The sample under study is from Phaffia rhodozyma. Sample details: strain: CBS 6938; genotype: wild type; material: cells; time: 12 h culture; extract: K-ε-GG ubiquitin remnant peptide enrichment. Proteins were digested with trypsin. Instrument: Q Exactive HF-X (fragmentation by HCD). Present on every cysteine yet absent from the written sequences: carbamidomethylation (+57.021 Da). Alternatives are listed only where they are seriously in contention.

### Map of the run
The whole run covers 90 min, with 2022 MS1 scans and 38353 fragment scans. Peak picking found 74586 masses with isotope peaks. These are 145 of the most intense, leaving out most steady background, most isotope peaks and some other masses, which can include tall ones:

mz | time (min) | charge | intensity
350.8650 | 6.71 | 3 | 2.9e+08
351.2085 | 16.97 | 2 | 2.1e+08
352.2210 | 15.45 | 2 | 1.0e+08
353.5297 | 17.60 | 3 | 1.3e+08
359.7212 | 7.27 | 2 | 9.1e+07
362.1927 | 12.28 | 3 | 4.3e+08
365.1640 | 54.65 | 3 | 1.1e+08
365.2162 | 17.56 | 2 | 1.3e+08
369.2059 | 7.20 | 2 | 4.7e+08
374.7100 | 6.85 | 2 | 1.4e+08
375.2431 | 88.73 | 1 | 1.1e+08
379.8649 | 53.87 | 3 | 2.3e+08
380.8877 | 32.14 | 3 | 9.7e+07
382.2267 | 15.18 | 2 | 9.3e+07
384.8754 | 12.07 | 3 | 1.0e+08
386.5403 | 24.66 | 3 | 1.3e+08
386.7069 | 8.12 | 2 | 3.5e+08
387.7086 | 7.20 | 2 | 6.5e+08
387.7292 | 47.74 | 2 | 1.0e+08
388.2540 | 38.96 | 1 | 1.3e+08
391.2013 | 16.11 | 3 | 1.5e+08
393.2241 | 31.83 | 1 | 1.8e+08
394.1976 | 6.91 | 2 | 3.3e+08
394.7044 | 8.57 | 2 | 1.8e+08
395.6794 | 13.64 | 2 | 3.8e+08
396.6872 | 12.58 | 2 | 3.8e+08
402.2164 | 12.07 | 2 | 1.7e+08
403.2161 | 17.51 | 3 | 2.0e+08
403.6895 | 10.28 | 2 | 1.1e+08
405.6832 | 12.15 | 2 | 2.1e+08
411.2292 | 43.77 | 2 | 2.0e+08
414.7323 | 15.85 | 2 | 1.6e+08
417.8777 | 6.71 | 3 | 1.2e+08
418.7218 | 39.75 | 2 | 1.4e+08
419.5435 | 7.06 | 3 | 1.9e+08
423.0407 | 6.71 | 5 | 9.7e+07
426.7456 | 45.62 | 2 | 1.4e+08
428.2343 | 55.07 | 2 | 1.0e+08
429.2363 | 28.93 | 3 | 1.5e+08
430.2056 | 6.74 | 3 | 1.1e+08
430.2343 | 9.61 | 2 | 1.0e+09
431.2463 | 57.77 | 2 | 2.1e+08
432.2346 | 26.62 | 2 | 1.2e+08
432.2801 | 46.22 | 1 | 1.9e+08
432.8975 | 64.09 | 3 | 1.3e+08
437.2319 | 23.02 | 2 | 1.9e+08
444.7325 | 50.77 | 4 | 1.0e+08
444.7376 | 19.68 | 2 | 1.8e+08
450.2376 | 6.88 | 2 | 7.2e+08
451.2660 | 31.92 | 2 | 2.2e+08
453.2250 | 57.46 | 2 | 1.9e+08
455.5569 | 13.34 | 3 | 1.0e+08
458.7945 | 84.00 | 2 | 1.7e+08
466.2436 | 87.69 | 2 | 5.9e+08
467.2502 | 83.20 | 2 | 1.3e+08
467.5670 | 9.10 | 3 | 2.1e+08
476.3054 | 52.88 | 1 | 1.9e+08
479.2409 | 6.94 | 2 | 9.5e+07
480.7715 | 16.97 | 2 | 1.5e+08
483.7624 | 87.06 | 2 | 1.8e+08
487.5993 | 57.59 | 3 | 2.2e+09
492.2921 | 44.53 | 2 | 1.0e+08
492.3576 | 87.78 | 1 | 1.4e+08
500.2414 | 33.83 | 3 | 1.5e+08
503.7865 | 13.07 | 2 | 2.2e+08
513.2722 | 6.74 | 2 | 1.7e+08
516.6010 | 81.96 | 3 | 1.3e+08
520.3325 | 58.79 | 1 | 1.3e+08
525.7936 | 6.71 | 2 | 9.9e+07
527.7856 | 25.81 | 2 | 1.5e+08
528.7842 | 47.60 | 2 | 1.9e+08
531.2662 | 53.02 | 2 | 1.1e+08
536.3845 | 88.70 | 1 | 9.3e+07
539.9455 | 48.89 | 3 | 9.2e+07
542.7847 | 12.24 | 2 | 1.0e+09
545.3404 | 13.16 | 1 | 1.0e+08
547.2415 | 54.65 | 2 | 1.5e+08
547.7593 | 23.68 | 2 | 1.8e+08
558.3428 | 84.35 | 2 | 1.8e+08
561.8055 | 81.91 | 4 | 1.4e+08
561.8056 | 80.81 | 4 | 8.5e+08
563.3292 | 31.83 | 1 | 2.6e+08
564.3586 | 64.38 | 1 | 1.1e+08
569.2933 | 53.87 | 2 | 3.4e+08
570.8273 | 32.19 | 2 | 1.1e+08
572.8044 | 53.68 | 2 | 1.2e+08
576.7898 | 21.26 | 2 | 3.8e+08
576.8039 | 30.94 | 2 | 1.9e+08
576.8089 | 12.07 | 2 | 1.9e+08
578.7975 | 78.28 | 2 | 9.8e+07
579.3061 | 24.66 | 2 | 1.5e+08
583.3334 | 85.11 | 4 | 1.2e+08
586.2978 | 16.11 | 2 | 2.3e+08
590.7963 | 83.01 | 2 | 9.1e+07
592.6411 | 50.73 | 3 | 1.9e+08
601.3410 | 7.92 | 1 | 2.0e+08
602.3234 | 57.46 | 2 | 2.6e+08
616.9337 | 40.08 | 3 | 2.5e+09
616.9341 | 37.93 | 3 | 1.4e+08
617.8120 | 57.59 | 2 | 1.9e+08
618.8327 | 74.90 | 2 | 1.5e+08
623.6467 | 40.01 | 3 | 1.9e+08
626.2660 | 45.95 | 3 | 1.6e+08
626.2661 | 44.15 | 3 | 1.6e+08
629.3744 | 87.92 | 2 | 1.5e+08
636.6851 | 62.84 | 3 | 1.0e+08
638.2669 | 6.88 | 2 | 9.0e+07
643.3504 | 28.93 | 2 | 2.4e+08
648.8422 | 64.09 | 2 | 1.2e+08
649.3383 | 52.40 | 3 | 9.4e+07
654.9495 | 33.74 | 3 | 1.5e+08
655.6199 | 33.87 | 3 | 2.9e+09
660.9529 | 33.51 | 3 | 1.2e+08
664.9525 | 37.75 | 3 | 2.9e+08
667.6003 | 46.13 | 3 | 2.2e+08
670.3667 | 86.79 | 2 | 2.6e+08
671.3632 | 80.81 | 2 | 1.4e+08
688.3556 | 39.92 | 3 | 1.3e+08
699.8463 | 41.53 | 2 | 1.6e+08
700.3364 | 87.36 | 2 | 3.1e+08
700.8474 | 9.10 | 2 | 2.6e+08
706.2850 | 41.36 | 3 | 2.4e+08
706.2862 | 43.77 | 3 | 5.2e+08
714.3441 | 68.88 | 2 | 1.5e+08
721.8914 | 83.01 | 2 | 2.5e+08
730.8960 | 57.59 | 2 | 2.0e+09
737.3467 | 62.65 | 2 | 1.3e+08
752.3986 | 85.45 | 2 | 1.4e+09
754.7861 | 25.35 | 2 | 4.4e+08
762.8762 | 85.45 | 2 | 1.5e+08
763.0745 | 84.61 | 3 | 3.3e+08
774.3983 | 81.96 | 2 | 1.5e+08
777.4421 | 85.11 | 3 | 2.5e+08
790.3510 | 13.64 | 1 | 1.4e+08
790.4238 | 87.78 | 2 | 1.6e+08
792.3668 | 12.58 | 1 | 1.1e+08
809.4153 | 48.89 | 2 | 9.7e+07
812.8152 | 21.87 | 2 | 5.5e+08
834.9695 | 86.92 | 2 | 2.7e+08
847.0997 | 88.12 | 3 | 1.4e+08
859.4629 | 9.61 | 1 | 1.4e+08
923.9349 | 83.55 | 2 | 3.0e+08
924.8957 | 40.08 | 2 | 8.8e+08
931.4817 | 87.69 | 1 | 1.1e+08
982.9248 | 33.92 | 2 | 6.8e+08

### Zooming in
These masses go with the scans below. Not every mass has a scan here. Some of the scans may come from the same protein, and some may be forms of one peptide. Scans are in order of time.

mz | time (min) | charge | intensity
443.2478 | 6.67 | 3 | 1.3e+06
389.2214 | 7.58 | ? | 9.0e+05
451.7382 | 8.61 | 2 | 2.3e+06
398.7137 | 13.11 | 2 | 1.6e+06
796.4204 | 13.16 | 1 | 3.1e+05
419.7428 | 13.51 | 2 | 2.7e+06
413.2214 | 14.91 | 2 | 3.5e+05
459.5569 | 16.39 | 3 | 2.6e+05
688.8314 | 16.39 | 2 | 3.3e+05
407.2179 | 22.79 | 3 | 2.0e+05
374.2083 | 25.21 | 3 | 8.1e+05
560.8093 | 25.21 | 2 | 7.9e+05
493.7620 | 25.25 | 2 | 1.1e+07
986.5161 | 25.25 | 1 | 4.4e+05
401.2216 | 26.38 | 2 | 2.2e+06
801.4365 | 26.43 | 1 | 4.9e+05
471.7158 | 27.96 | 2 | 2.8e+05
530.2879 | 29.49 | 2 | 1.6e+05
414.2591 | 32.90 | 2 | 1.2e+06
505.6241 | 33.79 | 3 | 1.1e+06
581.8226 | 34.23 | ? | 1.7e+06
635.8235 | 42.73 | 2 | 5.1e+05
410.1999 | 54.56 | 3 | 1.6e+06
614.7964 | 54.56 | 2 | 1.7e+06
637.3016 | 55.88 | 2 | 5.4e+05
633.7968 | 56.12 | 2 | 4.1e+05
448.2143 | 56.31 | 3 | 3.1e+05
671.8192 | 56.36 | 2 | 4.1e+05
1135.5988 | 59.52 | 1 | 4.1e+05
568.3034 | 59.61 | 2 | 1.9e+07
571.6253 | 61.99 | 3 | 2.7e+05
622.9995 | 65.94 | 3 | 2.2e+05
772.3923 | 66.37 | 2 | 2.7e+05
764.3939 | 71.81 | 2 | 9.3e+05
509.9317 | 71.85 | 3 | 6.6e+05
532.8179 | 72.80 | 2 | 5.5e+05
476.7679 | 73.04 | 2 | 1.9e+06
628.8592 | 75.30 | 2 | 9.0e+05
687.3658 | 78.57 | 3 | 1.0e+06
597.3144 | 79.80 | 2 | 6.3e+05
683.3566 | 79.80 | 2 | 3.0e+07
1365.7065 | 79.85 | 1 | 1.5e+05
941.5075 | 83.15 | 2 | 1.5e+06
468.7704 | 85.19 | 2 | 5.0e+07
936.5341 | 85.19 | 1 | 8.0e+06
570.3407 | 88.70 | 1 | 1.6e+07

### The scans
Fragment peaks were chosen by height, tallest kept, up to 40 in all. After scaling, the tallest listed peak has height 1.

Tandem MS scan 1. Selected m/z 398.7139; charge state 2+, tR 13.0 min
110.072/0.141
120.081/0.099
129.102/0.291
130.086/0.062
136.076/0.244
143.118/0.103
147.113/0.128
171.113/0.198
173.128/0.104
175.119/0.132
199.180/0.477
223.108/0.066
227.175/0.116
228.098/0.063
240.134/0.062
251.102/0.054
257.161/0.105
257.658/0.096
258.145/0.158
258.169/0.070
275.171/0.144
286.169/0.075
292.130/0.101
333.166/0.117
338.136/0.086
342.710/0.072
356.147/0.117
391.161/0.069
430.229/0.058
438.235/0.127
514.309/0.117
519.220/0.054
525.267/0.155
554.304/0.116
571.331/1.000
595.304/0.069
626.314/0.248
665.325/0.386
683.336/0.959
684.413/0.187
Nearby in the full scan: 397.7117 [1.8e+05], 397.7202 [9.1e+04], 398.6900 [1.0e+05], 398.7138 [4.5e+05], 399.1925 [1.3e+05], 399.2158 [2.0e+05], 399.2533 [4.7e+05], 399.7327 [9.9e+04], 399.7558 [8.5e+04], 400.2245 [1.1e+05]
Annotated peaks: 147.113 -> y(1) +K, 275.171 -> y(2) +Q, 438.235 -> y(3) +Y, 525.267 -> y(4) +S, 626.314 -> y(5) +T, 683.336 -> y(6) +G, 171.113 -> b(2) +IG, 129.102 -> y(1)-H2O, 130.086 -> y(1)-NH3, 257.161 -> y(2)-H2O, 258.145 -> y(2)-NH3, 665.325 -> y(6)-H2O, 333.166 -> y(6)-H2O++, 143.118 -> a(2), 223.108 -> internal-SY-CO, 251.102 -> internal-SY, 292.130 -> internal-YQ, 136.076 -> Imm-Y
Assignment: IGTSYQK (99%)

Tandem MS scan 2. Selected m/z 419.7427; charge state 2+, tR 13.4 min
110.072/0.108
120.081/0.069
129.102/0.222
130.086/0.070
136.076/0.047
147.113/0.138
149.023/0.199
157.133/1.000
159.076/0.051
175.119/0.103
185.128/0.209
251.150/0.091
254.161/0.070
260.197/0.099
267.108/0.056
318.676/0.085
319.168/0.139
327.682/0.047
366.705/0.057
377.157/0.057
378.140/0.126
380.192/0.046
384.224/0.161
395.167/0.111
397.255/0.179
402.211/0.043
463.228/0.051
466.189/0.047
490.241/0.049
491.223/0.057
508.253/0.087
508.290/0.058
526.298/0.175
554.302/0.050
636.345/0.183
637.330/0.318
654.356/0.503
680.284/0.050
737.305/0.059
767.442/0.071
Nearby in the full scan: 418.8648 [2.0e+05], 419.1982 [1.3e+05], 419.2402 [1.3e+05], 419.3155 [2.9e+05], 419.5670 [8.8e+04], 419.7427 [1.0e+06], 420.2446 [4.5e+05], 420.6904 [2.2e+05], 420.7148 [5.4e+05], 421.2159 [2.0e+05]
Annotated peaks: 147.113 -> y(1) +K, 260.197 -> y(2) +L, 397.255 -> y(3) +H, 526.298 -> y(4) +E, 654.356 -> y(5) +Q, 327.682 -> y(5)++, 767.442 -> y(6) +L, 384.224 -> y(6)++, 185.128 -> b(2) +AL, 129.102 -> y(1)-H2O, 130.086 -> y(1)-NH3, 508.290 -> y(4)-H2O, 636.345 -> y(5)-H2O, 637.330 -> y(5)-NH3, 318.676 -> y(5)-H2O++, 319.168 -> y(5)-NH3++, 157.133 -> a(2), 251.150 -> internal-HL, 267.108 -> internal-EH, 377.157 -> internal-QEH-H2O, 380.192 -> internal-EHL, 395.167 -> internal-QEH, 508.253 -> internal-LQEH, 110.072 -> Imm-H
Assignment: ALQEHLK (99%)

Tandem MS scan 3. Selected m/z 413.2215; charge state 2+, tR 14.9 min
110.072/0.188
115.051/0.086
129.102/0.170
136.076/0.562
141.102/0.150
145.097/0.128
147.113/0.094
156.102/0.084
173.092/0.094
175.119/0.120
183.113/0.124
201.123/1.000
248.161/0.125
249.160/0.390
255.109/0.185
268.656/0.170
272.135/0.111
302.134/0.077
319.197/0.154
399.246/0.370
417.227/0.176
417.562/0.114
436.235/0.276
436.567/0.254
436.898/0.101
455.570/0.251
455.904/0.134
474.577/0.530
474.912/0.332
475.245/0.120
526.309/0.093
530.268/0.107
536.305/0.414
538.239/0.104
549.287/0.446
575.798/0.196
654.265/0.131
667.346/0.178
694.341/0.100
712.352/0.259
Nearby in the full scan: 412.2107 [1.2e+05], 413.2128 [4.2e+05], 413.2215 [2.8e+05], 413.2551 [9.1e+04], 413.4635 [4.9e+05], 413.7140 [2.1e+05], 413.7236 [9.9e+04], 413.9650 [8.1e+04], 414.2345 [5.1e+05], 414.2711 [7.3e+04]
Annotated peaks: 147.113 -> y(1) +K, 248.161 -> y(2) +T, 319.197 -> y(3) +A, 549.287 -> y(5) +TE, 712.352 -> y(6) +Y, 129.102 -> y(1)-H2O, 694.341 -> y(6)-H2O, 249.160 -> a(2), 302.134 -> internal-TEA, 136.076 -> Imm-Y
Assignment: LYTEATK (99%)

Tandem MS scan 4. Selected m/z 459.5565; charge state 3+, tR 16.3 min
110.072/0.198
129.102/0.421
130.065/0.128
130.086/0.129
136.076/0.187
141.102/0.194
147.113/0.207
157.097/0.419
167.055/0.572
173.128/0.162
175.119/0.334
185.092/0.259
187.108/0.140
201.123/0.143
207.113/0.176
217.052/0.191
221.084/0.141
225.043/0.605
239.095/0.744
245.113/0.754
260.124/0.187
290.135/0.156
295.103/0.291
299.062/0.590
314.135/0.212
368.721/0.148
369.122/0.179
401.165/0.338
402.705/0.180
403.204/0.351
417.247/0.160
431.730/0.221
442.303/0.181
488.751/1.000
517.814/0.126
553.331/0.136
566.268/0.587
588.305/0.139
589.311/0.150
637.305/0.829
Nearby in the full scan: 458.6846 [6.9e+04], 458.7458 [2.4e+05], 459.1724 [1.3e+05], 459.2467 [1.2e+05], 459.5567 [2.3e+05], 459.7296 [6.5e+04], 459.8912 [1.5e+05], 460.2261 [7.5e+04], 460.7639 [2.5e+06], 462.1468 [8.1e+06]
Annotated peaks: 175.119 -> y(1) +R, 403.204 -> y(3) +NN, 566.268 -> y(4) +Y, 637.305 -> y(5) +A, 488.751 -> y(7)++ +PK(gg), 185.092 -> b(2) +SP, 401.165 -> b(4) +TD, 157.097 -> a(2), 314.135 -> internal-PTD, 136.076 -> Imm-Y
Assignment: SPTDPK(gg)AYNNR (99%)

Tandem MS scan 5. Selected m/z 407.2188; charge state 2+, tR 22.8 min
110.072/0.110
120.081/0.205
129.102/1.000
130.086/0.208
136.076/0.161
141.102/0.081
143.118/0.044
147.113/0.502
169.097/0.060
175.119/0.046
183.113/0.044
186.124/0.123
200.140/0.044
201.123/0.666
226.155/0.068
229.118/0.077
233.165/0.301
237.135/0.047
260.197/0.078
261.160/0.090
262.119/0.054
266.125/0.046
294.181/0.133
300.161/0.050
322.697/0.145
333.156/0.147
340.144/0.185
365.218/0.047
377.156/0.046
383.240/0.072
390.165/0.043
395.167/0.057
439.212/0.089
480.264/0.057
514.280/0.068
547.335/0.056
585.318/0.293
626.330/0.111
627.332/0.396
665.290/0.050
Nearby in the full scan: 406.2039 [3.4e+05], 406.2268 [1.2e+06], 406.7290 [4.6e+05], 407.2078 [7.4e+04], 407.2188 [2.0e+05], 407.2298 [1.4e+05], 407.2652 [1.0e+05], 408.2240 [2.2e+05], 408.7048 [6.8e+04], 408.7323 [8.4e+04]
Annotated peaks: 147.113 -> y(1) +K, 383.240 -> y(3) +HV, 514.280 -> y(4) +M, 585.318 -> y(5) +A, 229.118 -> b(2) +DI, 129.102 -> y(1)-H2O, 130.086 -> y(1)-NH3, 201.123 -> a(2), 340.144 -> internal-AMH, 439.212 -> internal-AMHV, 110.072 -> Imm-H
Assignment: DIAMHVK (80%)

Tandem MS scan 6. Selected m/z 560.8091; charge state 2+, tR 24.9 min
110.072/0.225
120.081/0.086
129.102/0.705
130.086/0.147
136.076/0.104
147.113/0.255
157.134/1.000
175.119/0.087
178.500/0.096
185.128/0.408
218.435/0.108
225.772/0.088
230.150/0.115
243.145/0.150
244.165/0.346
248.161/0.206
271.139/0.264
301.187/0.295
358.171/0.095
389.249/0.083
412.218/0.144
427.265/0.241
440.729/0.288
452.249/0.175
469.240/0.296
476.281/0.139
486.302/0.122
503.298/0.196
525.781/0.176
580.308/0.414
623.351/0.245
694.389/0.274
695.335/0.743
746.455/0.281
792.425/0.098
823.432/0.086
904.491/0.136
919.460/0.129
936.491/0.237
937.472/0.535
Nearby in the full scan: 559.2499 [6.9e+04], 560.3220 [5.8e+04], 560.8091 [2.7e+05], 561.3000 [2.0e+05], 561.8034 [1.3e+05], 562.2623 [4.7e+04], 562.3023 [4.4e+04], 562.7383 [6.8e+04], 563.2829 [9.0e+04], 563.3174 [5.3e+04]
Annotated peaks: 147.113 -> y(1) +K, 389.249 -> y(2) +K(gg), 476.281 -> y(3) +S, 623.351 -> y(4) +F, 694.389 -> y(5) +A, 936.491 -> y(8) +GNA, 185.128 -> b(2) +AL, 129.102 -> y(1)-H2O, 130.086 -> y(1)-NH3, 919.460 -> y(8)-NH3, 157.134 -> a(2), 120.081 -> Imm-F
Assignment: ALGNAAFSK(gg)K (99%)

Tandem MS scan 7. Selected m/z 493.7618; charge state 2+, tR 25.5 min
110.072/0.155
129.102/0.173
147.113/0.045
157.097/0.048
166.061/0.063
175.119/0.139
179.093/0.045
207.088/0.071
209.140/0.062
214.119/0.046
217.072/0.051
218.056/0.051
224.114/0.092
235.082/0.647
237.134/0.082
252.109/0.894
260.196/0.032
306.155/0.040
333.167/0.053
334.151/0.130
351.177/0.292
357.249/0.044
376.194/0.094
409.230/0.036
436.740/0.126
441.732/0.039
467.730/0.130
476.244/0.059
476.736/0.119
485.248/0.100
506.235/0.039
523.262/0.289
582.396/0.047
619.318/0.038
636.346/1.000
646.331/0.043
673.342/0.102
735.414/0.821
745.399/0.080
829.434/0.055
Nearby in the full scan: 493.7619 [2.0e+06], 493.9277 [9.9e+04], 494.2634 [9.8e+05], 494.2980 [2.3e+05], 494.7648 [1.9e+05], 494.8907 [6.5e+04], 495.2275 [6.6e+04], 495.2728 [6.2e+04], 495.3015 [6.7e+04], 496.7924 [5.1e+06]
Annotated peaks: 175.119 -> y(1) +R, 376.194 -> y(3) +SN, 523.262 -> y(4) +F, 636.346 -> y(5) +L, 735.414 -> y(6) +V, 436.740 -> y(7)++ +H, 252.109 -> b(2) +NH, 351.177 -> b(3) +V, 506.235 -> y(4)-NH3, 619.318 -> y(5)-NH3, 235.082 -> b(2)-NH3, 333.167 -> b(3)-H2O, 334.151 -> b(3)-NH3, 224.114 -> a(2), 485.248 -> prec-NH3++, 209.140 -> internal-HV-CO, 237.134 -> internal-HV, 110.072 -> Imm-H
Assignment: NHVLFSNR (99%)

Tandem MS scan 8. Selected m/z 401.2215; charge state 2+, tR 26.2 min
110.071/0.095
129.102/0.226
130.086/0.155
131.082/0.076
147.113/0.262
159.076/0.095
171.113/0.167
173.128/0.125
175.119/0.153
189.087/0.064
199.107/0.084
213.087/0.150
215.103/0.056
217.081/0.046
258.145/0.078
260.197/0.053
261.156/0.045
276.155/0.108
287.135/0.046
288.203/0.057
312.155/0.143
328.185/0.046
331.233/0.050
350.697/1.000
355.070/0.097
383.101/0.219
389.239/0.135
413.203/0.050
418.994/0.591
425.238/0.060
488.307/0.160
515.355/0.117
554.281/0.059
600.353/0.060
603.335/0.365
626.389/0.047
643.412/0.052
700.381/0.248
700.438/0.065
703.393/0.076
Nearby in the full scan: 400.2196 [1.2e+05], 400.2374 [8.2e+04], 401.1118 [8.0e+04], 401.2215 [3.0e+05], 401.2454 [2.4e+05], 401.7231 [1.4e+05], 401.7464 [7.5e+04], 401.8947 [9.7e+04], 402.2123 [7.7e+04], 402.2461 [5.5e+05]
Annotated peaks: 147.113 -> y(1) +K, 276.155 -> y(2) +E, 389.239 -> y(3) +L, 488.307 -> y(4) +V, 603.335 -> y(5) +D, 700.381 -> y(6) +P, 350.697 -> y(6)++, 199.107 -> b(2) +TP, 413.203 -> b(4) +DV, 129.102 -> y(1)-H2O, 130.086 -> y(1)-NH3, 258.145 -> y(2)-H2O, 171.113 -> a(2), 213.087 -> internal-PD, 215.103 -> internal-DV, 312.155 -> internal-PDV, 328.185 -> internal-DVL, 425.238 -> internal-PDVL, 554.281 -> internal-PDVLE
Assignment: TPDVLEK (99%)

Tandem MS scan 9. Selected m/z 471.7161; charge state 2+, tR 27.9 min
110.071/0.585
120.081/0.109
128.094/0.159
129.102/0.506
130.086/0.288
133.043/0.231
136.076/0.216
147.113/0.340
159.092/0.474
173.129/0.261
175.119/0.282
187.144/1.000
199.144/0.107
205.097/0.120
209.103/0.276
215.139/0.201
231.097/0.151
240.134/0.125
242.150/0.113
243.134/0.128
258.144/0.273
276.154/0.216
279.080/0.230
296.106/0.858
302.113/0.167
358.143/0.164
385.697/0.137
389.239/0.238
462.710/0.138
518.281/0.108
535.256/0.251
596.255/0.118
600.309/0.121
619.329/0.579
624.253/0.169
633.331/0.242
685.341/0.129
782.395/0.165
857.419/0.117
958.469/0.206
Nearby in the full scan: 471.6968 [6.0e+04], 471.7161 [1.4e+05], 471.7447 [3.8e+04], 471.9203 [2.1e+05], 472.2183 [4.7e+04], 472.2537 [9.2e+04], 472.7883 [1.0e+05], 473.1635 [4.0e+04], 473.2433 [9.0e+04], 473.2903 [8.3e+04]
Annotated peaks: 147.113 -> y(1) +K, 276.154 -> y(2) +E, 389.239 -> y(3) +L, 518.281 -> y(4) +E, 619.329 -> y(5) +T, 782.395 -> y(6) +Y, 129.102 -> y(1)-H2O, 130.086 -> y(1)-NH3, 258.144 -> y(2)-H2O, 133.043 -> a(1), 296.106 -> a(2), 462.710 -> prec-H2O++, 136.076 -> Imm-Y
Assignment: CYTELEK (99%)

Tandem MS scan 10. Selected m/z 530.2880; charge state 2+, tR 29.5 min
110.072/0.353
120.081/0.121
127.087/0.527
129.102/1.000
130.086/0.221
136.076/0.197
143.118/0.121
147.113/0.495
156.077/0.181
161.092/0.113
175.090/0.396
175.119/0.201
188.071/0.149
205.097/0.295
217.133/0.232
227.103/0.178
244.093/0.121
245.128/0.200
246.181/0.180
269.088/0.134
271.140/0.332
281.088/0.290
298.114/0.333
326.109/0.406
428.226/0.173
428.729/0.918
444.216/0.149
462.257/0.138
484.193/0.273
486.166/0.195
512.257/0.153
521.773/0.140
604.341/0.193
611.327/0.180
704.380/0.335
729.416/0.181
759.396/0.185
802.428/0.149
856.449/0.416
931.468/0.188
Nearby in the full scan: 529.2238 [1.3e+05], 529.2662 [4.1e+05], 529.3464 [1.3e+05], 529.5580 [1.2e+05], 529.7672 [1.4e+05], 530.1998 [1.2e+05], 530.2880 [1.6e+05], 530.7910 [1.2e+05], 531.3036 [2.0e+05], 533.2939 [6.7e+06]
Annotated peaks: 147.113 -> y(1) +K, 802.428 -> y(7), 931.468 -> y(8) +E, 129.102 -> y(1)-H2O, 130.086 -> y(1)-NH3, 521.773 -> prec-NH3++
Assignment: KEDLENAIK (90%)

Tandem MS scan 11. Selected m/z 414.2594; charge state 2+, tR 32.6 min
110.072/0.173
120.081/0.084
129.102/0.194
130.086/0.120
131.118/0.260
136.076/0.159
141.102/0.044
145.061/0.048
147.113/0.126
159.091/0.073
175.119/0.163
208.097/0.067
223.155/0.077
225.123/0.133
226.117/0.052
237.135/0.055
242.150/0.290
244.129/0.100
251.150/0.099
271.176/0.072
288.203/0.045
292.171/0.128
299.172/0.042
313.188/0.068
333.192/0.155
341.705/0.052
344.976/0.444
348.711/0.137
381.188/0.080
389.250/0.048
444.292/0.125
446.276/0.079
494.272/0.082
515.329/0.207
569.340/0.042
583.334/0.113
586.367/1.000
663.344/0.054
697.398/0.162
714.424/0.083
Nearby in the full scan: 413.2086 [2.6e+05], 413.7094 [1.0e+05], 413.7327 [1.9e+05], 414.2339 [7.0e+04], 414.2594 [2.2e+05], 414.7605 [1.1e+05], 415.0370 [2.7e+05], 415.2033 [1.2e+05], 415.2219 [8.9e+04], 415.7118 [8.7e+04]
Annotated peaks: 175.119 -> y(1) +R, 288.203 -> y(2) +I, 444.292 -> y(4) +GV, 515.329 -> y(5) +A, 586.367 -> y(6) +A, 714.424 -> y(7) +Q, 242.150 -> b(2) +LQ, 313.188 -> b(3) +A, 271.176 -> y(2)-NH3, 569.340 -> y(6)-NH3, 697.398 -> y(7)-NH3, 225.123 -> b(2)-NH3, 299.172 -> internal-AAGV
Assignment: LQAAGVIR (98%)

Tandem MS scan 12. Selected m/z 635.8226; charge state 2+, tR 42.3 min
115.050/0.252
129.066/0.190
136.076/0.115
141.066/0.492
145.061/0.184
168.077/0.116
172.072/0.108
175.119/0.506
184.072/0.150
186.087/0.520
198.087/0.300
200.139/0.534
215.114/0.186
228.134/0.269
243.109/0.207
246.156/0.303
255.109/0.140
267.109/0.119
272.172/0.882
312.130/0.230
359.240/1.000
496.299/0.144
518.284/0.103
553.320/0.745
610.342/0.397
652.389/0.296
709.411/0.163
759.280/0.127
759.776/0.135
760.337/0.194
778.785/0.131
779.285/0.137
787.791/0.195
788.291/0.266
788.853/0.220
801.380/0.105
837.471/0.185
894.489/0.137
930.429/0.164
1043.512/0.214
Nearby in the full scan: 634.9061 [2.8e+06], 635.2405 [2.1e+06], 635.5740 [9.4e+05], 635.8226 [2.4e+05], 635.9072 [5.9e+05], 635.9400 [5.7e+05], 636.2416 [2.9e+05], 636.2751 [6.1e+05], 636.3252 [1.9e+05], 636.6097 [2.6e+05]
Annotated peaks: 175.119 -> y(1) +R, 272.172 -> y(2) +P, 801.380 -> y(7), 930.429 -> y(8) +E, 1043.512 -> y(9) +L, 228.134 -> b(2) +NI, 200.139 -> a(2)
Assignment: NILEQAQSDPR (99%)

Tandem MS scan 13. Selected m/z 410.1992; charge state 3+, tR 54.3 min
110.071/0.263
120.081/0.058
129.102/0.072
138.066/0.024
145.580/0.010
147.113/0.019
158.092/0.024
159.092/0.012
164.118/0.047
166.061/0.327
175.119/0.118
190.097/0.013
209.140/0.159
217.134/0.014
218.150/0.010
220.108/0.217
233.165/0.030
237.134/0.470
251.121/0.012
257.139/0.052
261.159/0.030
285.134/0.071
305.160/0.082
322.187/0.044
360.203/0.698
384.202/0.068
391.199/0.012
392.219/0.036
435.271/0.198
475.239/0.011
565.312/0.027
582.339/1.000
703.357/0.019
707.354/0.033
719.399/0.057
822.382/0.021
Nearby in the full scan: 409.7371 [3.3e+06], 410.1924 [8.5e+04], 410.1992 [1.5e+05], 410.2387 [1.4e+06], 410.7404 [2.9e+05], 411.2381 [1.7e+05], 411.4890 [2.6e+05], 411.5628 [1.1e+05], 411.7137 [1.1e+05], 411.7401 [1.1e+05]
Annotated peaks: 147.113 -> y(1) +K, 218.150 -> y(2) +A, 707.354 -> y(6), 822.382 -> y(7) +D, 129.102 -> y(1)-H2O, 251.121 -> a(2), 120.081 -> Imm-F
Assignment: MFKDPNMFAK (90%)

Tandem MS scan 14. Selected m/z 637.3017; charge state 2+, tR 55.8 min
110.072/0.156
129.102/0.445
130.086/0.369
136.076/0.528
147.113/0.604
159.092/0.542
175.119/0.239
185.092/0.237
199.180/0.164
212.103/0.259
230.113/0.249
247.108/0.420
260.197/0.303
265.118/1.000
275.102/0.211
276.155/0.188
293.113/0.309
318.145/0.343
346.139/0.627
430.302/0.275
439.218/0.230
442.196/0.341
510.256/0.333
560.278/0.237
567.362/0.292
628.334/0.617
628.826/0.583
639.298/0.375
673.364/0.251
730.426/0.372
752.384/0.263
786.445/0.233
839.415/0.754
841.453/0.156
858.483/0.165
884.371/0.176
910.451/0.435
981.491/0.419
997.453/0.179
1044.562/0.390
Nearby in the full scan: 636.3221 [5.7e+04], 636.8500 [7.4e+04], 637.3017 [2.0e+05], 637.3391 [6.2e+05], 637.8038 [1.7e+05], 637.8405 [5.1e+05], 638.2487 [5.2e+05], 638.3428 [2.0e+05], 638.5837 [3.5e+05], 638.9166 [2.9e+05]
Annotated peaks: 147.113 -> y(1) +K, 276.155 -> y(2) +E, 439.218 -> y(3) +Y, 510.256 -> y(4) +A, 639.298 -> y(5) +E, 752.384 -> y(6) +I, 839.415 -> y(7) +S, 910.451 -> y(8) +A, 981.491 -> y(9) +A, 293.113 -> b(2) +EY, 129.102 -> y(1)-H2O, 130.086 -> y(1)-NH3, 275.102 -> b(2)-H2O, 346.139 -> b(3)-H2O, 265.118 -> a(2), 136.076 -> Imm-Y
Assignment: EYAASIEAYEK (99%)
Probable second peptide in the scan: QTWQYHGIIK/2 at m/z 637.34, with 230.113 -> b(2), 260.197 -> y(2), 430.302 -> y(4), 567.362 -> y(5), 730.426 -> y(6), 858.483 -> y(7), 1044.562 -> y(8)

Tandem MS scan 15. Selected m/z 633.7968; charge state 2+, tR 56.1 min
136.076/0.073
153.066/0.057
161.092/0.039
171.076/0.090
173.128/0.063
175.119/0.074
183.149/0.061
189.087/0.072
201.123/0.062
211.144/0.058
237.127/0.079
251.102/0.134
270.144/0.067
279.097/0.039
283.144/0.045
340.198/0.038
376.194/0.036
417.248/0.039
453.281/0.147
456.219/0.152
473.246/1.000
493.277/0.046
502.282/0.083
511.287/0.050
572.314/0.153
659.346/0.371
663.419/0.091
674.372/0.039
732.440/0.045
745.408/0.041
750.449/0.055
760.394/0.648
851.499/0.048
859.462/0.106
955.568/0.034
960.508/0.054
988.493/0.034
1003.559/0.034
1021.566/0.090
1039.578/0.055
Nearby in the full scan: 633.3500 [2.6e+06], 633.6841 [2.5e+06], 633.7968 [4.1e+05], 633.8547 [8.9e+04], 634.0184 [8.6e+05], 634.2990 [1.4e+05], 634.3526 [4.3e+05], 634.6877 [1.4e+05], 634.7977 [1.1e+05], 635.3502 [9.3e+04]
Annotated peaks: 674.372 -> y(6), 745.408 -> y(7) +A, 988.493 -> y(9) +DQ, 279.097 -> b(2) +DY, 251.102 -> a(2), 136.076 -> Imm-Y
Assignment: DYDQALVDAEK (90%)

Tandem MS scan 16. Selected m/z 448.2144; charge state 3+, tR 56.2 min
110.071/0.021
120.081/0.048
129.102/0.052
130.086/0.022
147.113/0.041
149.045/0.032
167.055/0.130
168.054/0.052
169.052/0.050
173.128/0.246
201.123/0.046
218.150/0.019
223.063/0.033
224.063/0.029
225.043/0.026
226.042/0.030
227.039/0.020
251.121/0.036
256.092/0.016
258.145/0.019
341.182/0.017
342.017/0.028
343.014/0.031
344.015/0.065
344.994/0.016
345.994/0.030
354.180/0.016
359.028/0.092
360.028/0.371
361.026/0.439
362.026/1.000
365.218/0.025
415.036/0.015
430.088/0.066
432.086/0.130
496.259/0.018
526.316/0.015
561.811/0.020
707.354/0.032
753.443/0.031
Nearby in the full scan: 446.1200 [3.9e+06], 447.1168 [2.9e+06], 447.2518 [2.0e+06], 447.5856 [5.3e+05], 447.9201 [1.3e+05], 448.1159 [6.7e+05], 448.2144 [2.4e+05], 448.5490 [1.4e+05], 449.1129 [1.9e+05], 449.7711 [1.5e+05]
Relative to scan 13, this peptide measures about 114.05 Da heavier. Recurring here: scan 13's y(1), y(2) and y(6).
Annotated peaks: 147.113 -> y(1) +K, 218.150 -> y(2) +A, 365.218 -> y(3) +F, 496.259 -> y(4) +M, 707.354 -> y(6) +PN, 354.180 -> y(6)++, 129.102 -> y(1)-H2O, 130.086 -> y(1)-NH3, 201.123 -> y(2)-NH3, 251.121 -> a(2), 120.081 -> Imm-F
Assignment: MFK(gg)DPNMFAK (90%)

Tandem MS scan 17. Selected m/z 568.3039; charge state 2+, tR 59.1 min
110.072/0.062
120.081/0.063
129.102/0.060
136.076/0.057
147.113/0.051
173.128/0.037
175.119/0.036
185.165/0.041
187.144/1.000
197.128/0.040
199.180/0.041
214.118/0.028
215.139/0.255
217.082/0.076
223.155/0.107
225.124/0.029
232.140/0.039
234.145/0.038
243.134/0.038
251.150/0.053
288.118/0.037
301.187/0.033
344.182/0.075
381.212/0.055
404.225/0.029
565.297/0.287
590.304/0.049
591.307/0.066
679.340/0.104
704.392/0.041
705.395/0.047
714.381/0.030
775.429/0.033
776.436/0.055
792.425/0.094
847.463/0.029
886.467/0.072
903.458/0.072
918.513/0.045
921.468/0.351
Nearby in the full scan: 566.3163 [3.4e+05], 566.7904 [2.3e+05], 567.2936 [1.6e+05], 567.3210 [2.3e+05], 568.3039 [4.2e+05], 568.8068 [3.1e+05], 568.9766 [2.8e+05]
Annotated peaks: 147.113 -> y(1) +K, 234.145 -> y(2) +S, 381.212 -> y(3) +F, 565.297 -> y(5) +PS, 679.340 -> y(6) +N, 792.425 -> y(7) +L, 921.468 -> y(8) +E, 215.139 -> b(2) +TI, 344.182 -> b(3) +E, 129.102 -> y(1)-H2O, 903.458 -> y(8)-H2O, 197.128 -> b(2)-H2O, 187.144 -> a(2), 225.124 -> internal-IE-H2O, 243.134 -> internal-IE, 120.081 -> Imm-F
Assignment: TIELNPSFSK (99%)

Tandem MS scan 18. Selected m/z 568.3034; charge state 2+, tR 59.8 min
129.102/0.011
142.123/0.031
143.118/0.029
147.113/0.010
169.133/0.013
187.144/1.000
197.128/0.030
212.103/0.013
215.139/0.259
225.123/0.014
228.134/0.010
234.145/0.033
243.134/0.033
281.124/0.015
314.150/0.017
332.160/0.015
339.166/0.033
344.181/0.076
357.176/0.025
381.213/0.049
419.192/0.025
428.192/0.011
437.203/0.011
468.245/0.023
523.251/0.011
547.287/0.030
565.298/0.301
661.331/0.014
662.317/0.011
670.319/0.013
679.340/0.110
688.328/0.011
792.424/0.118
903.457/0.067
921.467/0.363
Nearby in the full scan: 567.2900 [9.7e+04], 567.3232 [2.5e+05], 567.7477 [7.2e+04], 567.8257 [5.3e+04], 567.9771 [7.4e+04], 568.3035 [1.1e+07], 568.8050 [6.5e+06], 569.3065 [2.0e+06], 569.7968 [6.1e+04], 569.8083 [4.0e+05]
The same precursor as scan 17. Shared peaks include scan 17's b(3), y(1), y(2), y(3), y(5), y(6), y(7) and y(8).
Annotated peaks: 147.113 -> y(1) +K, 234.145 -> y(2) +S, 381.213 -> y(3) +F, 468.245 -> y(4) +S, 565.298 -> y(5) +P, 679.340 -> y(6) +N, 792.424 -> y(7) +L, 921.467 -> y(8) +E, 215.139 -> b(2) +TI, 344.181 -> b(3) +E, 129.102 -> y(1)-H2O, 547.287 -> y(5)-H2O, 661.331 -> y(6)-H2O, 662.317 -> y(6)-NH3, 903.457 -> y(8)-H2O, 197.128 -> b(2)-H2O, 187.144 -> a(2), 212.103 -> internal-NP, 225.123 -> internal-IE-H2O, 228.134 -> internal-LN, 243.134 -> internal-IE, 314.150 -> internal-PSF-H2O, 332.160 -> internal-PSF, 339.166 -> internal-ELN-H2O, 357.176 -> internal-ELN, 419.192 -> internal-PSFS
Assignment: TIELNPSFSK (99%)

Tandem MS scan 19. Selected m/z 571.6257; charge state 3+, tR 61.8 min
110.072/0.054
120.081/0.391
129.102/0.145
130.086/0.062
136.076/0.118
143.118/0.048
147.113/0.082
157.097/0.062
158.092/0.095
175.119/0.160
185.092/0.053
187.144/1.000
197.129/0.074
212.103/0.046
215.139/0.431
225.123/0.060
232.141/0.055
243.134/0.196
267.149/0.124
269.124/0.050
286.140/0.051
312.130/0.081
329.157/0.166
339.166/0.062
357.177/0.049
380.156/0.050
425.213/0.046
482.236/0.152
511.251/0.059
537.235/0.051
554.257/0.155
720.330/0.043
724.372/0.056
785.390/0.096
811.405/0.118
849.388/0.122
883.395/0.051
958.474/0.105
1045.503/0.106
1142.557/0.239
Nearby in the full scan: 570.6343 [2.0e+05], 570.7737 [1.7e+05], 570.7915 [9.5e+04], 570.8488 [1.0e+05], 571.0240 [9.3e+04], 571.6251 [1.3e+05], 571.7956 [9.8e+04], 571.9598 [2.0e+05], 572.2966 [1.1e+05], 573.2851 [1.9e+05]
Against scan 17, the neutral mass is about 577.26 Da heavier. Recurring here: scan 17's b(2). Shifted by that mass: scan 17's y(1) to 724.372 (y(5) here), y(2) to 811.405 (y(6) here), y(3) to 958.474 (y(7) here), y(5) to 1142.557 (y(9) here).
Annotated peaks: 175.119 -> y(1) +R, 425.213 -> y(3) +YS, 482.236 -> y(4) +G, 724.372 -> y(5) +K(gg), 811.405 -> y(6) +S, 958.474 -> y(7) +F, 1045.503 -> y(8) +S, 1142.557 -> y(9) +P, 215.139 -> b(2) +TI, 158.092 -> y(1)-NH3, 197.129 -> b(2)-H2O, 187.144 -> a(2), 157.097 -> internal-PS-CO, 185.092 -> internal-PS, 212.103 -> internal-NP, 225.123 -> internal-IE-H2O, 243.134 -> internal-IE, 339.166 -> internal-ELN-H2O, 357.177 -> internal-ELN, 120.081 -> Imm-F, 136.076 -> Imm-Y
Assignment: TIELNPSFSK(gg)GYSR (99%)

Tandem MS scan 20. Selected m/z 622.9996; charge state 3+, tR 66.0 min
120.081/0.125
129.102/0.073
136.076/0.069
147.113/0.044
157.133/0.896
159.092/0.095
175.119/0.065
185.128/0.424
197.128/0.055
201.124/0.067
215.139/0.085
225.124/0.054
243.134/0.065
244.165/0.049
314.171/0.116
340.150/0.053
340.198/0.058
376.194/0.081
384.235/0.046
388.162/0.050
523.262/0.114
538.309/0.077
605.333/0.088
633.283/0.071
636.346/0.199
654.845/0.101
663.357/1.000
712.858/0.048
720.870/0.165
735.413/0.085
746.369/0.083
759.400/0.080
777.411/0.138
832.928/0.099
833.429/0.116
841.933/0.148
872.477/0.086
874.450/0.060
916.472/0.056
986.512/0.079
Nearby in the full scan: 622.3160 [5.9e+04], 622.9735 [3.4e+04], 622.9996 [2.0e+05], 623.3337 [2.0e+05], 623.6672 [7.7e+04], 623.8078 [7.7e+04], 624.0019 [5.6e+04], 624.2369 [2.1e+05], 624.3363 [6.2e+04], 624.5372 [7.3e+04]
Against scan 7, this peptide measures about 880.47 Da heavier. The peaks in common include that scan's y(1), y(3), y(4), y(5) and y(6).
Annotated peaks: 175.119 -> y(1) +R, 376.194 -> y(3) +SN, 523.262 -> y(4) +F, 636.346 -> y(5) +L, 735.413 -> y(6) +V, 872.477 -> y(7) +H, 986.512 -> y(8) +N, 663.357 -> y(10)++ +PK(gg), 720.870 -> y(11)++ +D, 777.411 -> y(12)++ +L, 841.933 -> y(13)++ +E, 185.128 -> b(2) +AI, 314.171 -> b(3) +E, 654.845 -> y(10)-NH3++, 832.928 -> y(13)-H2O++, 157.133 -> a(2), 215.139 -> internal-IE-CO, 225.124 -> internal-IE-H2O, 243.134 -> internal-IE, 340.198 -> internal-PK(gg), 120.081 -> Imm-F, 833.429 -> y(13)-H2O++ isotope
Assignment: AIELDPK(gg)NHVLFSNR (99%)
Probable second peptide in the scan: SGWGIIAGDQDK/2 at m/z 623.81, with 147.113 -> y(1), 388.162 -> b(4), 633.283 -> y(6), 746.369 -> y(7), 916.472 -> y(9)

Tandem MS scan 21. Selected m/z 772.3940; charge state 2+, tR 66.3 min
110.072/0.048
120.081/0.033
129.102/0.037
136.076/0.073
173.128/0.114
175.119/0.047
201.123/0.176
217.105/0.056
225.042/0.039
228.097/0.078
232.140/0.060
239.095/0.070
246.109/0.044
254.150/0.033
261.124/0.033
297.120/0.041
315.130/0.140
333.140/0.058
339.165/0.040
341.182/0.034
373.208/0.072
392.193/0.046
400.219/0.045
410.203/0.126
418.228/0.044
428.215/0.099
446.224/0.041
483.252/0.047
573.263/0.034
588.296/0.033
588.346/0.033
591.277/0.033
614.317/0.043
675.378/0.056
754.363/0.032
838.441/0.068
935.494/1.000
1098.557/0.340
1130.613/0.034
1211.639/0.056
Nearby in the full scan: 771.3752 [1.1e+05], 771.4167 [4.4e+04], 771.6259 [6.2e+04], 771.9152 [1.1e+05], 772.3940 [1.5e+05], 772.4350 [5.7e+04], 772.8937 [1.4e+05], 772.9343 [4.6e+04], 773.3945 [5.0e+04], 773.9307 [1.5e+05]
Annotated peaks: 175.119 -> y(1) +R, 588.346 -> y(6), 675.378 -> y(7) +S, 838.441 -> y(8) +Y, 935.494 -> y(9) +P, 1098.557 -> y(10) +Y, 1211.639 -> y(11) +L, 246.109 -> b(3) +SSA, 333.140 -> b(4) +S, 446.224 -> b(5) +L, 228.097 -> b(3)-H2O, 315.130 -> b(4)-H2O, 428.215 -> b(5)-H2O, 591.277 -> b(6)-H2O, 418.228 -> a(5), 173.128 -> internal-SL-CO, 201.123 -> internal-SL, 261.124 -> internal-YP, 136.076 -> Imm-Y
Assignment: SSASLYPYSSAAIAR (99%)

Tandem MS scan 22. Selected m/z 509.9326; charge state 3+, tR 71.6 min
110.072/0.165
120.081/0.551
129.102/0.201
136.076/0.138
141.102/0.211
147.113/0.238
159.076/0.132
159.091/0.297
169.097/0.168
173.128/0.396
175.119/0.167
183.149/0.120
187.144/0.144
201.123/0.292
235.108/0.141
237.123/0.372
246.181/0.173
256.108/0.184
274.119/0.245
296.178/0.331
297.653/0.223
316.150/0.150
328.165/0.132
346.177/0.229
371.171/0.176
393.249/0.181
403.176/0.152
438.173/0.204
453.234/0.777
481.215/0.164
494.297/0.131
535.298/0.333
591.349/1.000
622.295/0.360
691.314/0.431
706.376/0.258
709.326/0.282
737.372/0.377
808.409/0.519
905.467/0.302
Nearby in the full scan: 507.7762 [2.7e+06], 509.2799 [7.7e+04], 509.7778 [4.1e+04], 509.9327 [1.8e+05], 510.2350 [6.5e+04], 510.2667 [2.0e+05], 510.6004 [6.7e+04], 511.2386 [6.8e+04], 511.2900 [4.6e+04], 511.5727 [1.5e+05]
Annotated peaks: 147.113 -> y(1) +K, 246.181 -> y(2) +V, 393.249 -> y(3) +F, 494.297 -> y(4) +T, 591.349 -> y(5) +P, 296.178 -> y(5)++, 706.376 -> y(6) +D, 438.173 -> b(4), 622.295 -> b(6) +AI, 709.326 -> b(7) +S, 129.102 -> y(1)-H2O, 691.314 -> b(7)-H2O, 159.076 -> a(2), 173.128 -> internal-IS-CO, 201.123 -> internal-IS, 316.150 -> internal-SLD, 328.165 -> internal-PTF-H2O, 346.177 -> internal-PTF, 110.072 -> Imm-H, 120.081 -> Imm-F
Assignment: DANHAISLDPTFVK (99%)

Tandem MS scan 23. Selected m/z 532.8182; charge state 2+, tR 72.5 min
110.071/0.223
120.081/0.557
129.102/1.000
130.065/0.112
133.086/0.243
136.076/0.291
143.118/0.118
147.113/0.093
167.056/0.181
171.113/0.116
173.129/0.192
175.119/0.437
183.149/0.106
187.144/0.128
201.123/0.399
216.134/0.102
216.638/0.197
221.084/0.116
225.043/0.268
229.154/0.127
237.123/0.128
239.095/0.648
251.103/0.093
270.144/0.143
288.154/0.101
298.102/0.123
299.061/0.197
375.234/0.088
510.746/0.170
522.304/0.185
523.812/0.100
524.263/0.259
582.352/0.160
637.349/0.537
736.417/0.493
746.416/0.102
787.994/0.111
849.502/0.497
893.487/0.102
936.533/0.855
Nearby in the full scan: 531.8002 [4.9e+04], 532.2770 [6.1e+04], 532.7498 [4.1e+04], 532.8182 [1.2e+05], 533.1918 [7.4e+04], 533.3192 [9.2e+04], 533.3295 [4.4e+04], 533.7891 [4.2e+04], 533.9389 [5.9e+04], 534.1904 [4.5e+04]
Annotated peaks: 175.119 -> y(1) +R, 524.263 -> y(4) +FAM, 637.349 -> y(5) +L, 736.417 -> y(6) +V, 849.502 -> y(7) +L, 936.533 -> y(8) +S, 216.134 -> b(2) +KS, 523.812 -> prec-H2O++, 120.081 -> Imm-F
Assignment: KSLVLFAMR (99%)

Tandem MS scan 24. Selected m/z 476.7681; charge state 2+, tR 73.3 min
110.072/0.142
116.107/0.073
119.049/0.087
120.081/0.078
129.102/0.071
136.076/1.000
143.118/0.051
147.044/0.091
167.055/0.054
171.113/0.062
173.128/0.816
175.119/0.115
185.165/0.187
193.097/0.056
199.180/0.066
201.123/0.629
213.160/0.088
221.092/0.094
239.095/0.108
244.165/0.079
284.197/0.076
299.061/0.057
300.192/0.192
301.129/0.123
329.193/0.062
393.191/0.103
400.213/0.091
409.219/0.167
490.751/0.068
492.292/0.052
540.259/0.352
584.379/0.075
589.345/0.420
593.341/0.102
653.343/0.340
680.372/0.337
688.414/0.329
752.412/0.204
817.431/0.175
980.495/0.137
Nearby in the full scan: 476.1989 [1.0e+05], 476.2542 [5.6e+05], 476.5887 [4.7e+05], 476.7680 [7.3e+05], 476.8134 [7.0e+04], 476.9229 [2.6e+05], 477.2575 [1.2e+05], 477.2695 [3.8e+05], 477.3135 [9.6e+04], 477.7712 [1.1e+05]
Annotated peaks: 175.119 -> y(1) +R, 393.191 -> y(3) +AM(ox), 540.259 -> y(4) +F, 653.343 -> y(5) +L, 752.412 -> y(6) +V, 201.123 -> b(2) +SL, 300.192 -> b(3) +V, 329.193 -> y(3)-CH4SO, 589.345 -> y(5)-CH4SO, 688.414 -> y(6)-CH4SO, 173.128 -> a(2), 120.081 -> Imm-F
Assignment: SLVLFAM(ox)R (99%)
Probable second peptide in the scan: YGLIYHSTFIGR/3 at m/z 476.25, with 221.092 -> b(2), 492.292 -> y(4), 593.341 -> y(5), 680.372 -> y(6), 817.431 -> y(7), 980.495 -> y(8)

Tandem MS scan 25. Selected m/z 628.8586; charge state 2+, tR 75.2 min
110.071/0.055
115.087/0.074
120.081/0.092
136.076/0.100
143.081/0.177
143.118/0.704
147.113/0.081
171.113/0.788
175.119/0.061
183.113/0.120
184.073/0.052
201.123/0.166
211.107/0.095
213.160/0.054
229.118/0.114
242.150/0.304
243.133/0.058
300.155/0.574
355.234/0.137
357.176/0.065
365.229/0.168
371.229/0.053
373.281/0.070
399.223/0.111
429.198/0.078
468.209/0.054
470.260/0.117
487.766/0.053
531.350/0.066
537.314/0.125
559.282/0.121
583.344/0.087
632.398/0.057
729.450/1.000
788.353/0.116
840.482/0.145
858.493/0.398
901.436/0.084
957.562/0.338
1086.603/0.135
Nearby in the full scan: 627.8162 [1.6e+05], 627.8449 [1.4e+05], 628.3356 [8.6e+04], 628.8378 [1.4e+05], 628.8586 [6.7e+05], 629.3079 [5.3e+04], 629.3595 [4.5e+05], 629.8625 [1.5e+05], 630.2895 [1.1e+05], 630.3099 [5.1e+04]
Annotated peaks: 147.113 -> y(1) +K, 373.281 -> y(3) +LL, 531.350 -> y(5) +SA, 632.398 -> y(6) +T, 729.450 -> y(7) +P, 365.229 -> y(7)++, 858.493 -> y(8) +E, 957.562 -> y(9) +V, 1086.603 -> y(10) +E, 171.113 -> b(2) +GL, 300.155 -> b(3) +E, 399.223 -> b(4) +V, 840.482 -> y(8)-H2O, 143.118 -> a(2), 371.229 -> a(4), 201.123 -> internal-EV-CO, 211.107 -> internal-EV-H2O, 229.118 -> internal-EV, 243.133 -> internal-LE, 357.176 -> internal-PTSA, 470.260 -> internal-PTSAL, 583.344 -> internal-PTSALL
Assignment: GLEVEPTSALLK (99%)

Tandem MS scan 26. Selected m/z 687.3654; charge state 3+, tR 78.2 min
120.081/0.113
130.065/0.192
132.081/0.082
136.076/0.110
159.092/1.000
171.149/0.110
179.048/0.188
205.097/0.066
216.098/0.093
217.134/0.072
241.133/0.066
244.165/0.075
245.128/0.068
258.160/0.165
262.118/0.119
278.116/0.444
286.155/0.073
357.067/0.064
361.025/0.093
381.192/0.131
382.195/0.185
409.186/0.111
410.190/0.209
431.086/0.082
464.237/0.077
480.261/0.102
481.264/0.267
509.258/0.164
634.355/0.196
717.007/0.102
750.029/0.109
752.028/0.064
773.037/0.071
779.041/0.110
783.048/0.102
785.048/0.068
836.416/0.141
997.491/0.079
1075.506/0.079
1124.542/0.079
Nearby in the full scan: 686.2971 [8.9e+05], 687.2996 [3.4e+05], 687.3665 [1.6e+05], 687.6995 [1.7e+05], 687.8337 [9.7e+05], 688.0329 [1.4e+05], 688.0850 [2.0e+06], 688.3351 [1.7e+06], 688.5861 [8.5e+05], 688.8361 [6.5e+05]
Annotated peaks: 634.355 -> y(6), 836.416 -> y(8) +SD, 410.190 -> y(8)-NH3++, 120.081 -> Imm-F
Assignment: LGANPK(gg)TAPFLSDPTFAAK (60%)

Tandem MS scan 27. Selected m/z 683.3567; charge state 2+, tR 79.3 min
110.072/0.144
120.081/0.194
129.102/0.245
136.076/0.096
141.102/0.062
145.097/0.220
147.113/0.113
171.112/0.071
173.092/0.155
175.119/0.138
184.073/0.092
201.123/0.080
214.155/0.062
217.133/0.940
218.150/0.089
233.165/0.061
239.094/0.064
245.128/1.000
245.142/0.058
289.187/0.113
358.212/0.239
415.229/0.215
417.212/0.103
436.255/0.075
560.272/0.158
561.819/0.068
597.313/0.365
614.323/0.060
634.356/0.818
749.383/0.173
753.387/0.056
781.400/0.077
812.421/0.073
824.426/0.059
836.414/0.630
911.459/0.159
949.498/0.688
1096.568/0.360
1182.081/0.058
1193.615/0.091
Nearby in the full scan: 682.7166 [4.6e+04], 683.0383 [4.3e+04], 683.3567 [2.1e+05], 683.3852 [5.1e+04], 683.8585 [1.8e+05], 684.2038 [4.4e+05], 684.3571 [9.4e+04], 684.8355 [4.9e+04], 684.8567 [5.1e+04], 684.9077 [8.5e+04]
Annotated peaks: 147.113 -> y(1) +K, 218.150 -> y(2) +A, 289.187 -> y(3) +A, 436.255 -> y(4) +F, 634.356 -> y(6) +PT, 749.383 -> y(7) +D, 836.414 -> y(8) +S, 949.498 -> y(9) +L, 1096.568 -> y(10) +F, 1193.615 -> y(11) +P, 597.313 -> y(11)++, 173.092 -> b(2) +TA, 417.212 -> b(4) +PF, 129.102 -> y(1)-H2O, 201.123 -> y(2)-NH3, 145.097 -> a(2), 217.133 -> internal-PF-CO, 245.128 -> internal-PF, 358.212 -> internal-PFL, 560.272 -> internal-PFLSD, 120.081 -> Imm-F
Assignment: TAPFLSDPTFAAK (99%)

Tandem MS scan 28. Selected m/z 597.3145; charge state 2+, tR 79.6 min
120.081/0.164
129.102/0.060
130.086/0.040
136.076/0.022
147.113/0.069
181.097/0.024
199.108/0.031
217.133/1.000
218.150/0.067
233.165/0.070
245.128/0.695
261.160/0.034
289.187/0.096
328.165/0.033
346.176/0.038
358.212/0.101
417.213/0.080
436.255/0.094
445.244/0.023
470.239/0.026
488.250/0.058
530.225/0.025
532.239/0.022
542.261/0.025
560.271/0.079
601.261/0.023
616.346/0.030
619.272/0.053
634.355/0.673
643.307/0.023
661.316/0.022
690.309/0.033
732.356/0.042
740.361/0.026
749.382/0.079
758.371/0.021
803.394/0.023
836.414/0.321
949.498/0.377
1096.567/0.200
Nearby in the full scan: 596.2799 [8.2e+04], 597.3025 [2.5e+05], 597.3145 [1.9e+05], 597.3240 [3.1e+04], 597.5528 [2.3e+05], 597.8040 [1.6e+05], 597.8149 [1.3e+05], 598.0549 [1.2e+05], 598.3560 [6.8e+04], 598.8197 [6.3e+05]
Against scan 27, this peptide measures about 172.08 Da lighter. The two peak together, so the shorter may have broken off the longer in the ion source. Shared peaks include scan 27's y(2), y(3), y(4), y(6), y(7), y(8), y(9) and y(10). Moved by the same mass: that scan's b(4) to 245.128 (b(2) here).
Annotated peaks: 147.113 -> y(1) +K, 218.150 -> y(2) +A, 289.187 -> y(3) +A, 436.255 -> y(4) +F, 634.355 -> y(6) +PT, 749.382 -> y(7) +D, 836.414 -> y(8) +S, 949.498 -> y(9) +L, 1096.567 -> y(10) +F, 245.128 -> b(2) +PF, 358.212 -> b(3) +L, 445.244 -> b(4) +S, 560.271 -> b(5) +D, 758.371 -> b(7) +PT, 129.102 -> y(1)-H2O, 130.086 -> y(1)-NH3, 616.346 -> y(6)-H2O, 732.356 -> y(7)-NH3, 542.261 -> b(5)-H2O, 740.361 -> b(7)-H2O, 217.133 -> a(2), 181.097 -> internal-PT-H2O, 199.108 -> internal-PT, 233.165 -> internal-FL-CO, 261.160 -> internal-FL, 328.165 -> internal-PTF-H2O, 346.176 -> internal-PTF, 417.213 -> internal-PTFA, 488.250 -> internal-PTFAA, 120.081 -> Imm-F
Assignment: PFLSDPTFAAK (99%)

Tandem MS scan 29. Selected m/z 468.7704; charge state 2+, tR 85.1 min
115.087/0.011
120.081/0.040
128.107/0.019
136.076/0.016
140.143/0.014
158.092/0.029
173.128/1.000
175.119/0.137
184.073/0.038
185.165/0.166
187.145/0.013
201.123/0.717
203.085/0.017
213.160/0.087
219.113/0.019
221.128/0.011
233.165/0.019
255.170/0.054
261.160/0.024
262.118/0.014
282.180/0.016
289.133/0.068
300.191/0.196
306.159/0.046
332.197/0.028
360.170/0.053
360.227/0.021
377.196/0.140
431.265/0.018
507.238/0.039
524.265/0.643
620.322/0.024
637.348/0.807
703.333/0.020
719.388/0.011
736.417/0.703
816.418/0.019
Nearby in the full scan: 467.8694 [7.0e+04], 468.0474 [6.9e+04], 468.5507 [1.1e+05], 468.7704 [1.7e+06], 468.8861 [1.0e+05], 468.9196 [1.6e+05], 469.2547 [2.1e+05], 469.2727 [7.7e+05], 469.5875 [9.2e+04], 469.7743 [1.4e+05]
Relative to scan 24, this peptide measures about 16.00 Da lighter. Recurring here: scan 24's b(2), b(3) and y(1). Moved by the same mass: scan 24's y(3) to 377.196, y(4) to 524.265, y(5) to 637.348, y(6) to 736.417.
Annotated peaks: 175.119 -> y(1) +R, 306.159 -> y(2) +M, 377.196 -> y(3) +A, 524.265 -> y(4) +F, 637.348 -> y(5) +L, 736.417 -> y(6) +V, 201.123 -> b(2) +SL, 300.191 -> b(3) +V, 158.092 -> y(1)-NH3, 289.133 -> y(2)-NH3, 360.170 -> y(3)-NH3, 507.238 -> y(4)-NH3, 620.322 -> y(5)-NH3, 719.388 -> y(6)-NH3, 282.180 -> b(3)-H2O, 173.128 -> a(2), 185.165 -> internal-LV-CO, 203.085 -> internal-AM, 213.160 -> internal-LV, 219.113 -> internal-FA, 233.165 -> internal-LF-CO, 261.160 -> internal-LF, 332.197 -> internal-LFA, 360.227 -> internal-VLF, 431.265 -> internal-VLFA, 120.081 -> Imm-F
Assignment: SLVLFAMR (99%)

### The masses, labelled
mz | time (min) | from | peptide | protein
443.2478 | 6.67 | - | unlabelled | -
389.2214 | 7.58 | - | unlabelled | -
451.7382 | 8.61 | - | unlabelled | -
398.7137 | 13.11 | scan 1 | IGTSYQK | Molecular co-chaperone STI1 (A0A0F7SZ19)
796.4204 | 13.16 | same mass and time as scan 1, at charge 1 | IGTSYQK | Molecular co-chaperone STI1 (A0A0F7SZ19)
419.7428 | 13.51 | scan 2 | ALQEHLK | Molecular co-chaperone STI1 (A0A0F7SZ19)
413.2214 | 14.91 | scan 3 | LYTEATK | Molecular co-chaperone STI1 (A0A0F7SZ19)
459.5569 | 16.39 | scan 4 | SPTDPK(gg)AYNNR | Molecular co-chaperone STI1 (A0A0F7SZ19)
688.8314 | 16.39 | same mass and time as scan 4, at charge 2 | SPTDPK(gg)AYNNR | Molecular co-chaperone STI1 (A0A0F7SZ19)
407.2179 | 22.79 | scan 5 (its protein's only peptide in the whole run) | DIAMHVK (uncertain) | Dynein light chain (A0A0F7SFA0), if the peptide is right (rests on one peptide)
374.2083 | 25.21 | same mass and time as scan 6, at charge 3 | ALGNAAFSK(gg)K | Molecular co-chaperone STI1 (A0A0F7SZ19)
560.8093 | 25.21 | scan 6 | ALGNAAFSK(gg)K | Molecular co-chaperone STI1 (A0A0F7SZ19)
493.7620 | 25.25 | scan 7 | NHVLFSNR | Molecular co-chaperone STI1 (A0A0F7SZ19)
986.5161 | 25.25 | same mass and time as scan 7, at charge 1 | NHVLFSNR | Molecular co-chaperone STI1 (A0A0F7SZ19)
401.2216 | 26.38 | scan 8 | TPDVLEK | Molecular co-chaperone STI1 (A0A0F7SZ19)
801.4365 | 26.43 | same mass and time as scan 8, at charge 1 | TPDVLEK | Molecular co-chaperone STI1 (A0A0F7SZ19)
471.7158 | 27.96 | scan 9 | CYTELEK | Molecular co-chaperone STI1 (A0A0F7SZ19)
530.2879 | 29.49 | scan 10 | KEDLENAIK | Molecular co-chaperone STI1 (A0A0F7SZ19)
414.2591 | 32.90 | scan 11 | LQAAGVIR | Molecular co-chaperone STI1 (A0A0F7SZ19)
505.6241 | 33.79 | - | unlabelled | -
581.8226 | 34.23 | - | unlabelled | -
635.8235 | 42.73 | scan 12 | NILEQAQSDPR | Molecular co-chaperone STI1 (A0A0F7SZ19)
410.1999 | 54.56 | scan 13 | MFKDPNMFAK | Molecular co-chaperone STI1 (A0A0F7SZ19)
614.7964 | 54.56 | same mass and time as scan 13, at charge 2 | MFKDPNMFAK | Molecular co-chaperone STI1 (A0A0F7SZ19)
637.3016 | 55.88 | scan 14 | EYAASIEAYEK | Molecular co-chaperone STI1 (A0A0F7SZ19)
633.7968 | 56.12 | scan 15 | DYDQALVDAEK | Molecular co-chaperone STI1 (A0A0F7SZ19)
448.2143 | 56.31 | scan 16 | MFK(gg)DPNMFAK | Molecular co-chaperone STI1 (A0A0F7SZ19)
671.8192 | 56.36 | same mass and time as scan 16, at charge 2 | MFK(gg)DPNMFAK | Molecular co-chaperone STI1 (A0A0F7SZ19)
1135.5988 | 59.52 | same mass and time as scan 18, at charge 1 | TIELNPSFSK | Molecular co-chaperone STI1 (A0A0F7SZ19)
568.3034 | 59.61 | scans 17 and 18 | TIELNPSFSK | Molecular co-chaperone STI1 (A0A0F7SZ19)
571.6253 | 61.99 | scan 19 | TIELNPSFSK(gg)GYSR | Molecular co-chaperone STI1 (A0A0F7SZ19)
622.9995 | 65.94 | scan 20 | AIELDPK(gg)NHVLFSNR | Molecular co-chaperone STI1 (A0A0F7SZ19)
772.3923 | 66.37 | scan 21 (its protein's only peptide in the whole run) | SSASLYPYSSAAIAR | Uncharacterized protein (A0A0F7SXP8) (rests on one peptide)
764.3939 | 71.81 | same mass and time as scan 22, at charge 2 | DANHAISLDPTFVK | Molecular co-chaperone STI1 (A0A0F7SZ19)
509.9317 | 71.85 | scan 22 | DANHAISLDPTFVK | Molecular co-chaperone STI1 (A0A0F7SZ19)
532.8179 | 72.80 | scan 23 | KSLVLFAMR | Molecular co-chaperone STI1 (A0A0F7SZ19)
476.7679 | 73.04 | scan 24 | SLVLFAM(ox)R | Molecular co-chaperone STI1 (A0A0F7SZ19)
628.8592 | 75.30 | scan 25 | GLEVEPTSALLK | Molecular co-chaperone STI1 (A0A0F7SZ19)
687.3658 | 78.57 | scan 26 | LGANPK(gg)TAPFLSDPTFAAK (uncertain) | Molecular co-chaperone STI1 (A0A0F7SZ19), if the peptide is right
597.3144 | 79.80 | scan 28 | PFLSDPTFAAK | Molecular co-chaperone STI1 (A0A0F7SZ19)
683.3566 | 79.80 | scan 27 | TAPFLSDPTFAAK | Molecular co-chaperone STI1 (A0A0F7SZ19)
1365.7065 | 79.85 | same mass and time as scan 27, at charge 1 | TAPFLSDPTFAAK | Molecular co-chaperone STI1 (A0A0F7SZ19)
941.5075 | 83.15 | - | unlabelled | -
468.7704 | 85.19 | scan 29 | SLVLFAMR | Molecular co-chaperone STI1 (A0A0F7SZ19)
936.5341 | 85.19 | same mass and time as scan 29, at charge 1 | SLVLFAMR | Molecular co-chaperone STI1 (A0A0F7SZ19)
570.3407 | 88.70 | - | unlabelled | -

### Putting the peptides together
- Scans 1, 2, 3, 4, 6, 7, 8, 9, 10, 11, 12, 13, 14, 15, 16, 17, 18, 19, 20, 22, 23, 24, 25, 27, 28 and 29: 23 peptides of Molecular co-chaperone STI1 (A0A0F7SZ19, Phaffia rhodozyma). These scans cover residues 9-18, 30-44, 53-77, 87-109, 133-142, 149-161, 339-354, 365-371, 415-421, 423-433, 449-462, 467-475, 507-513, 544-561 and 572-579 of its 583 residues. Scan 26 may belong here too.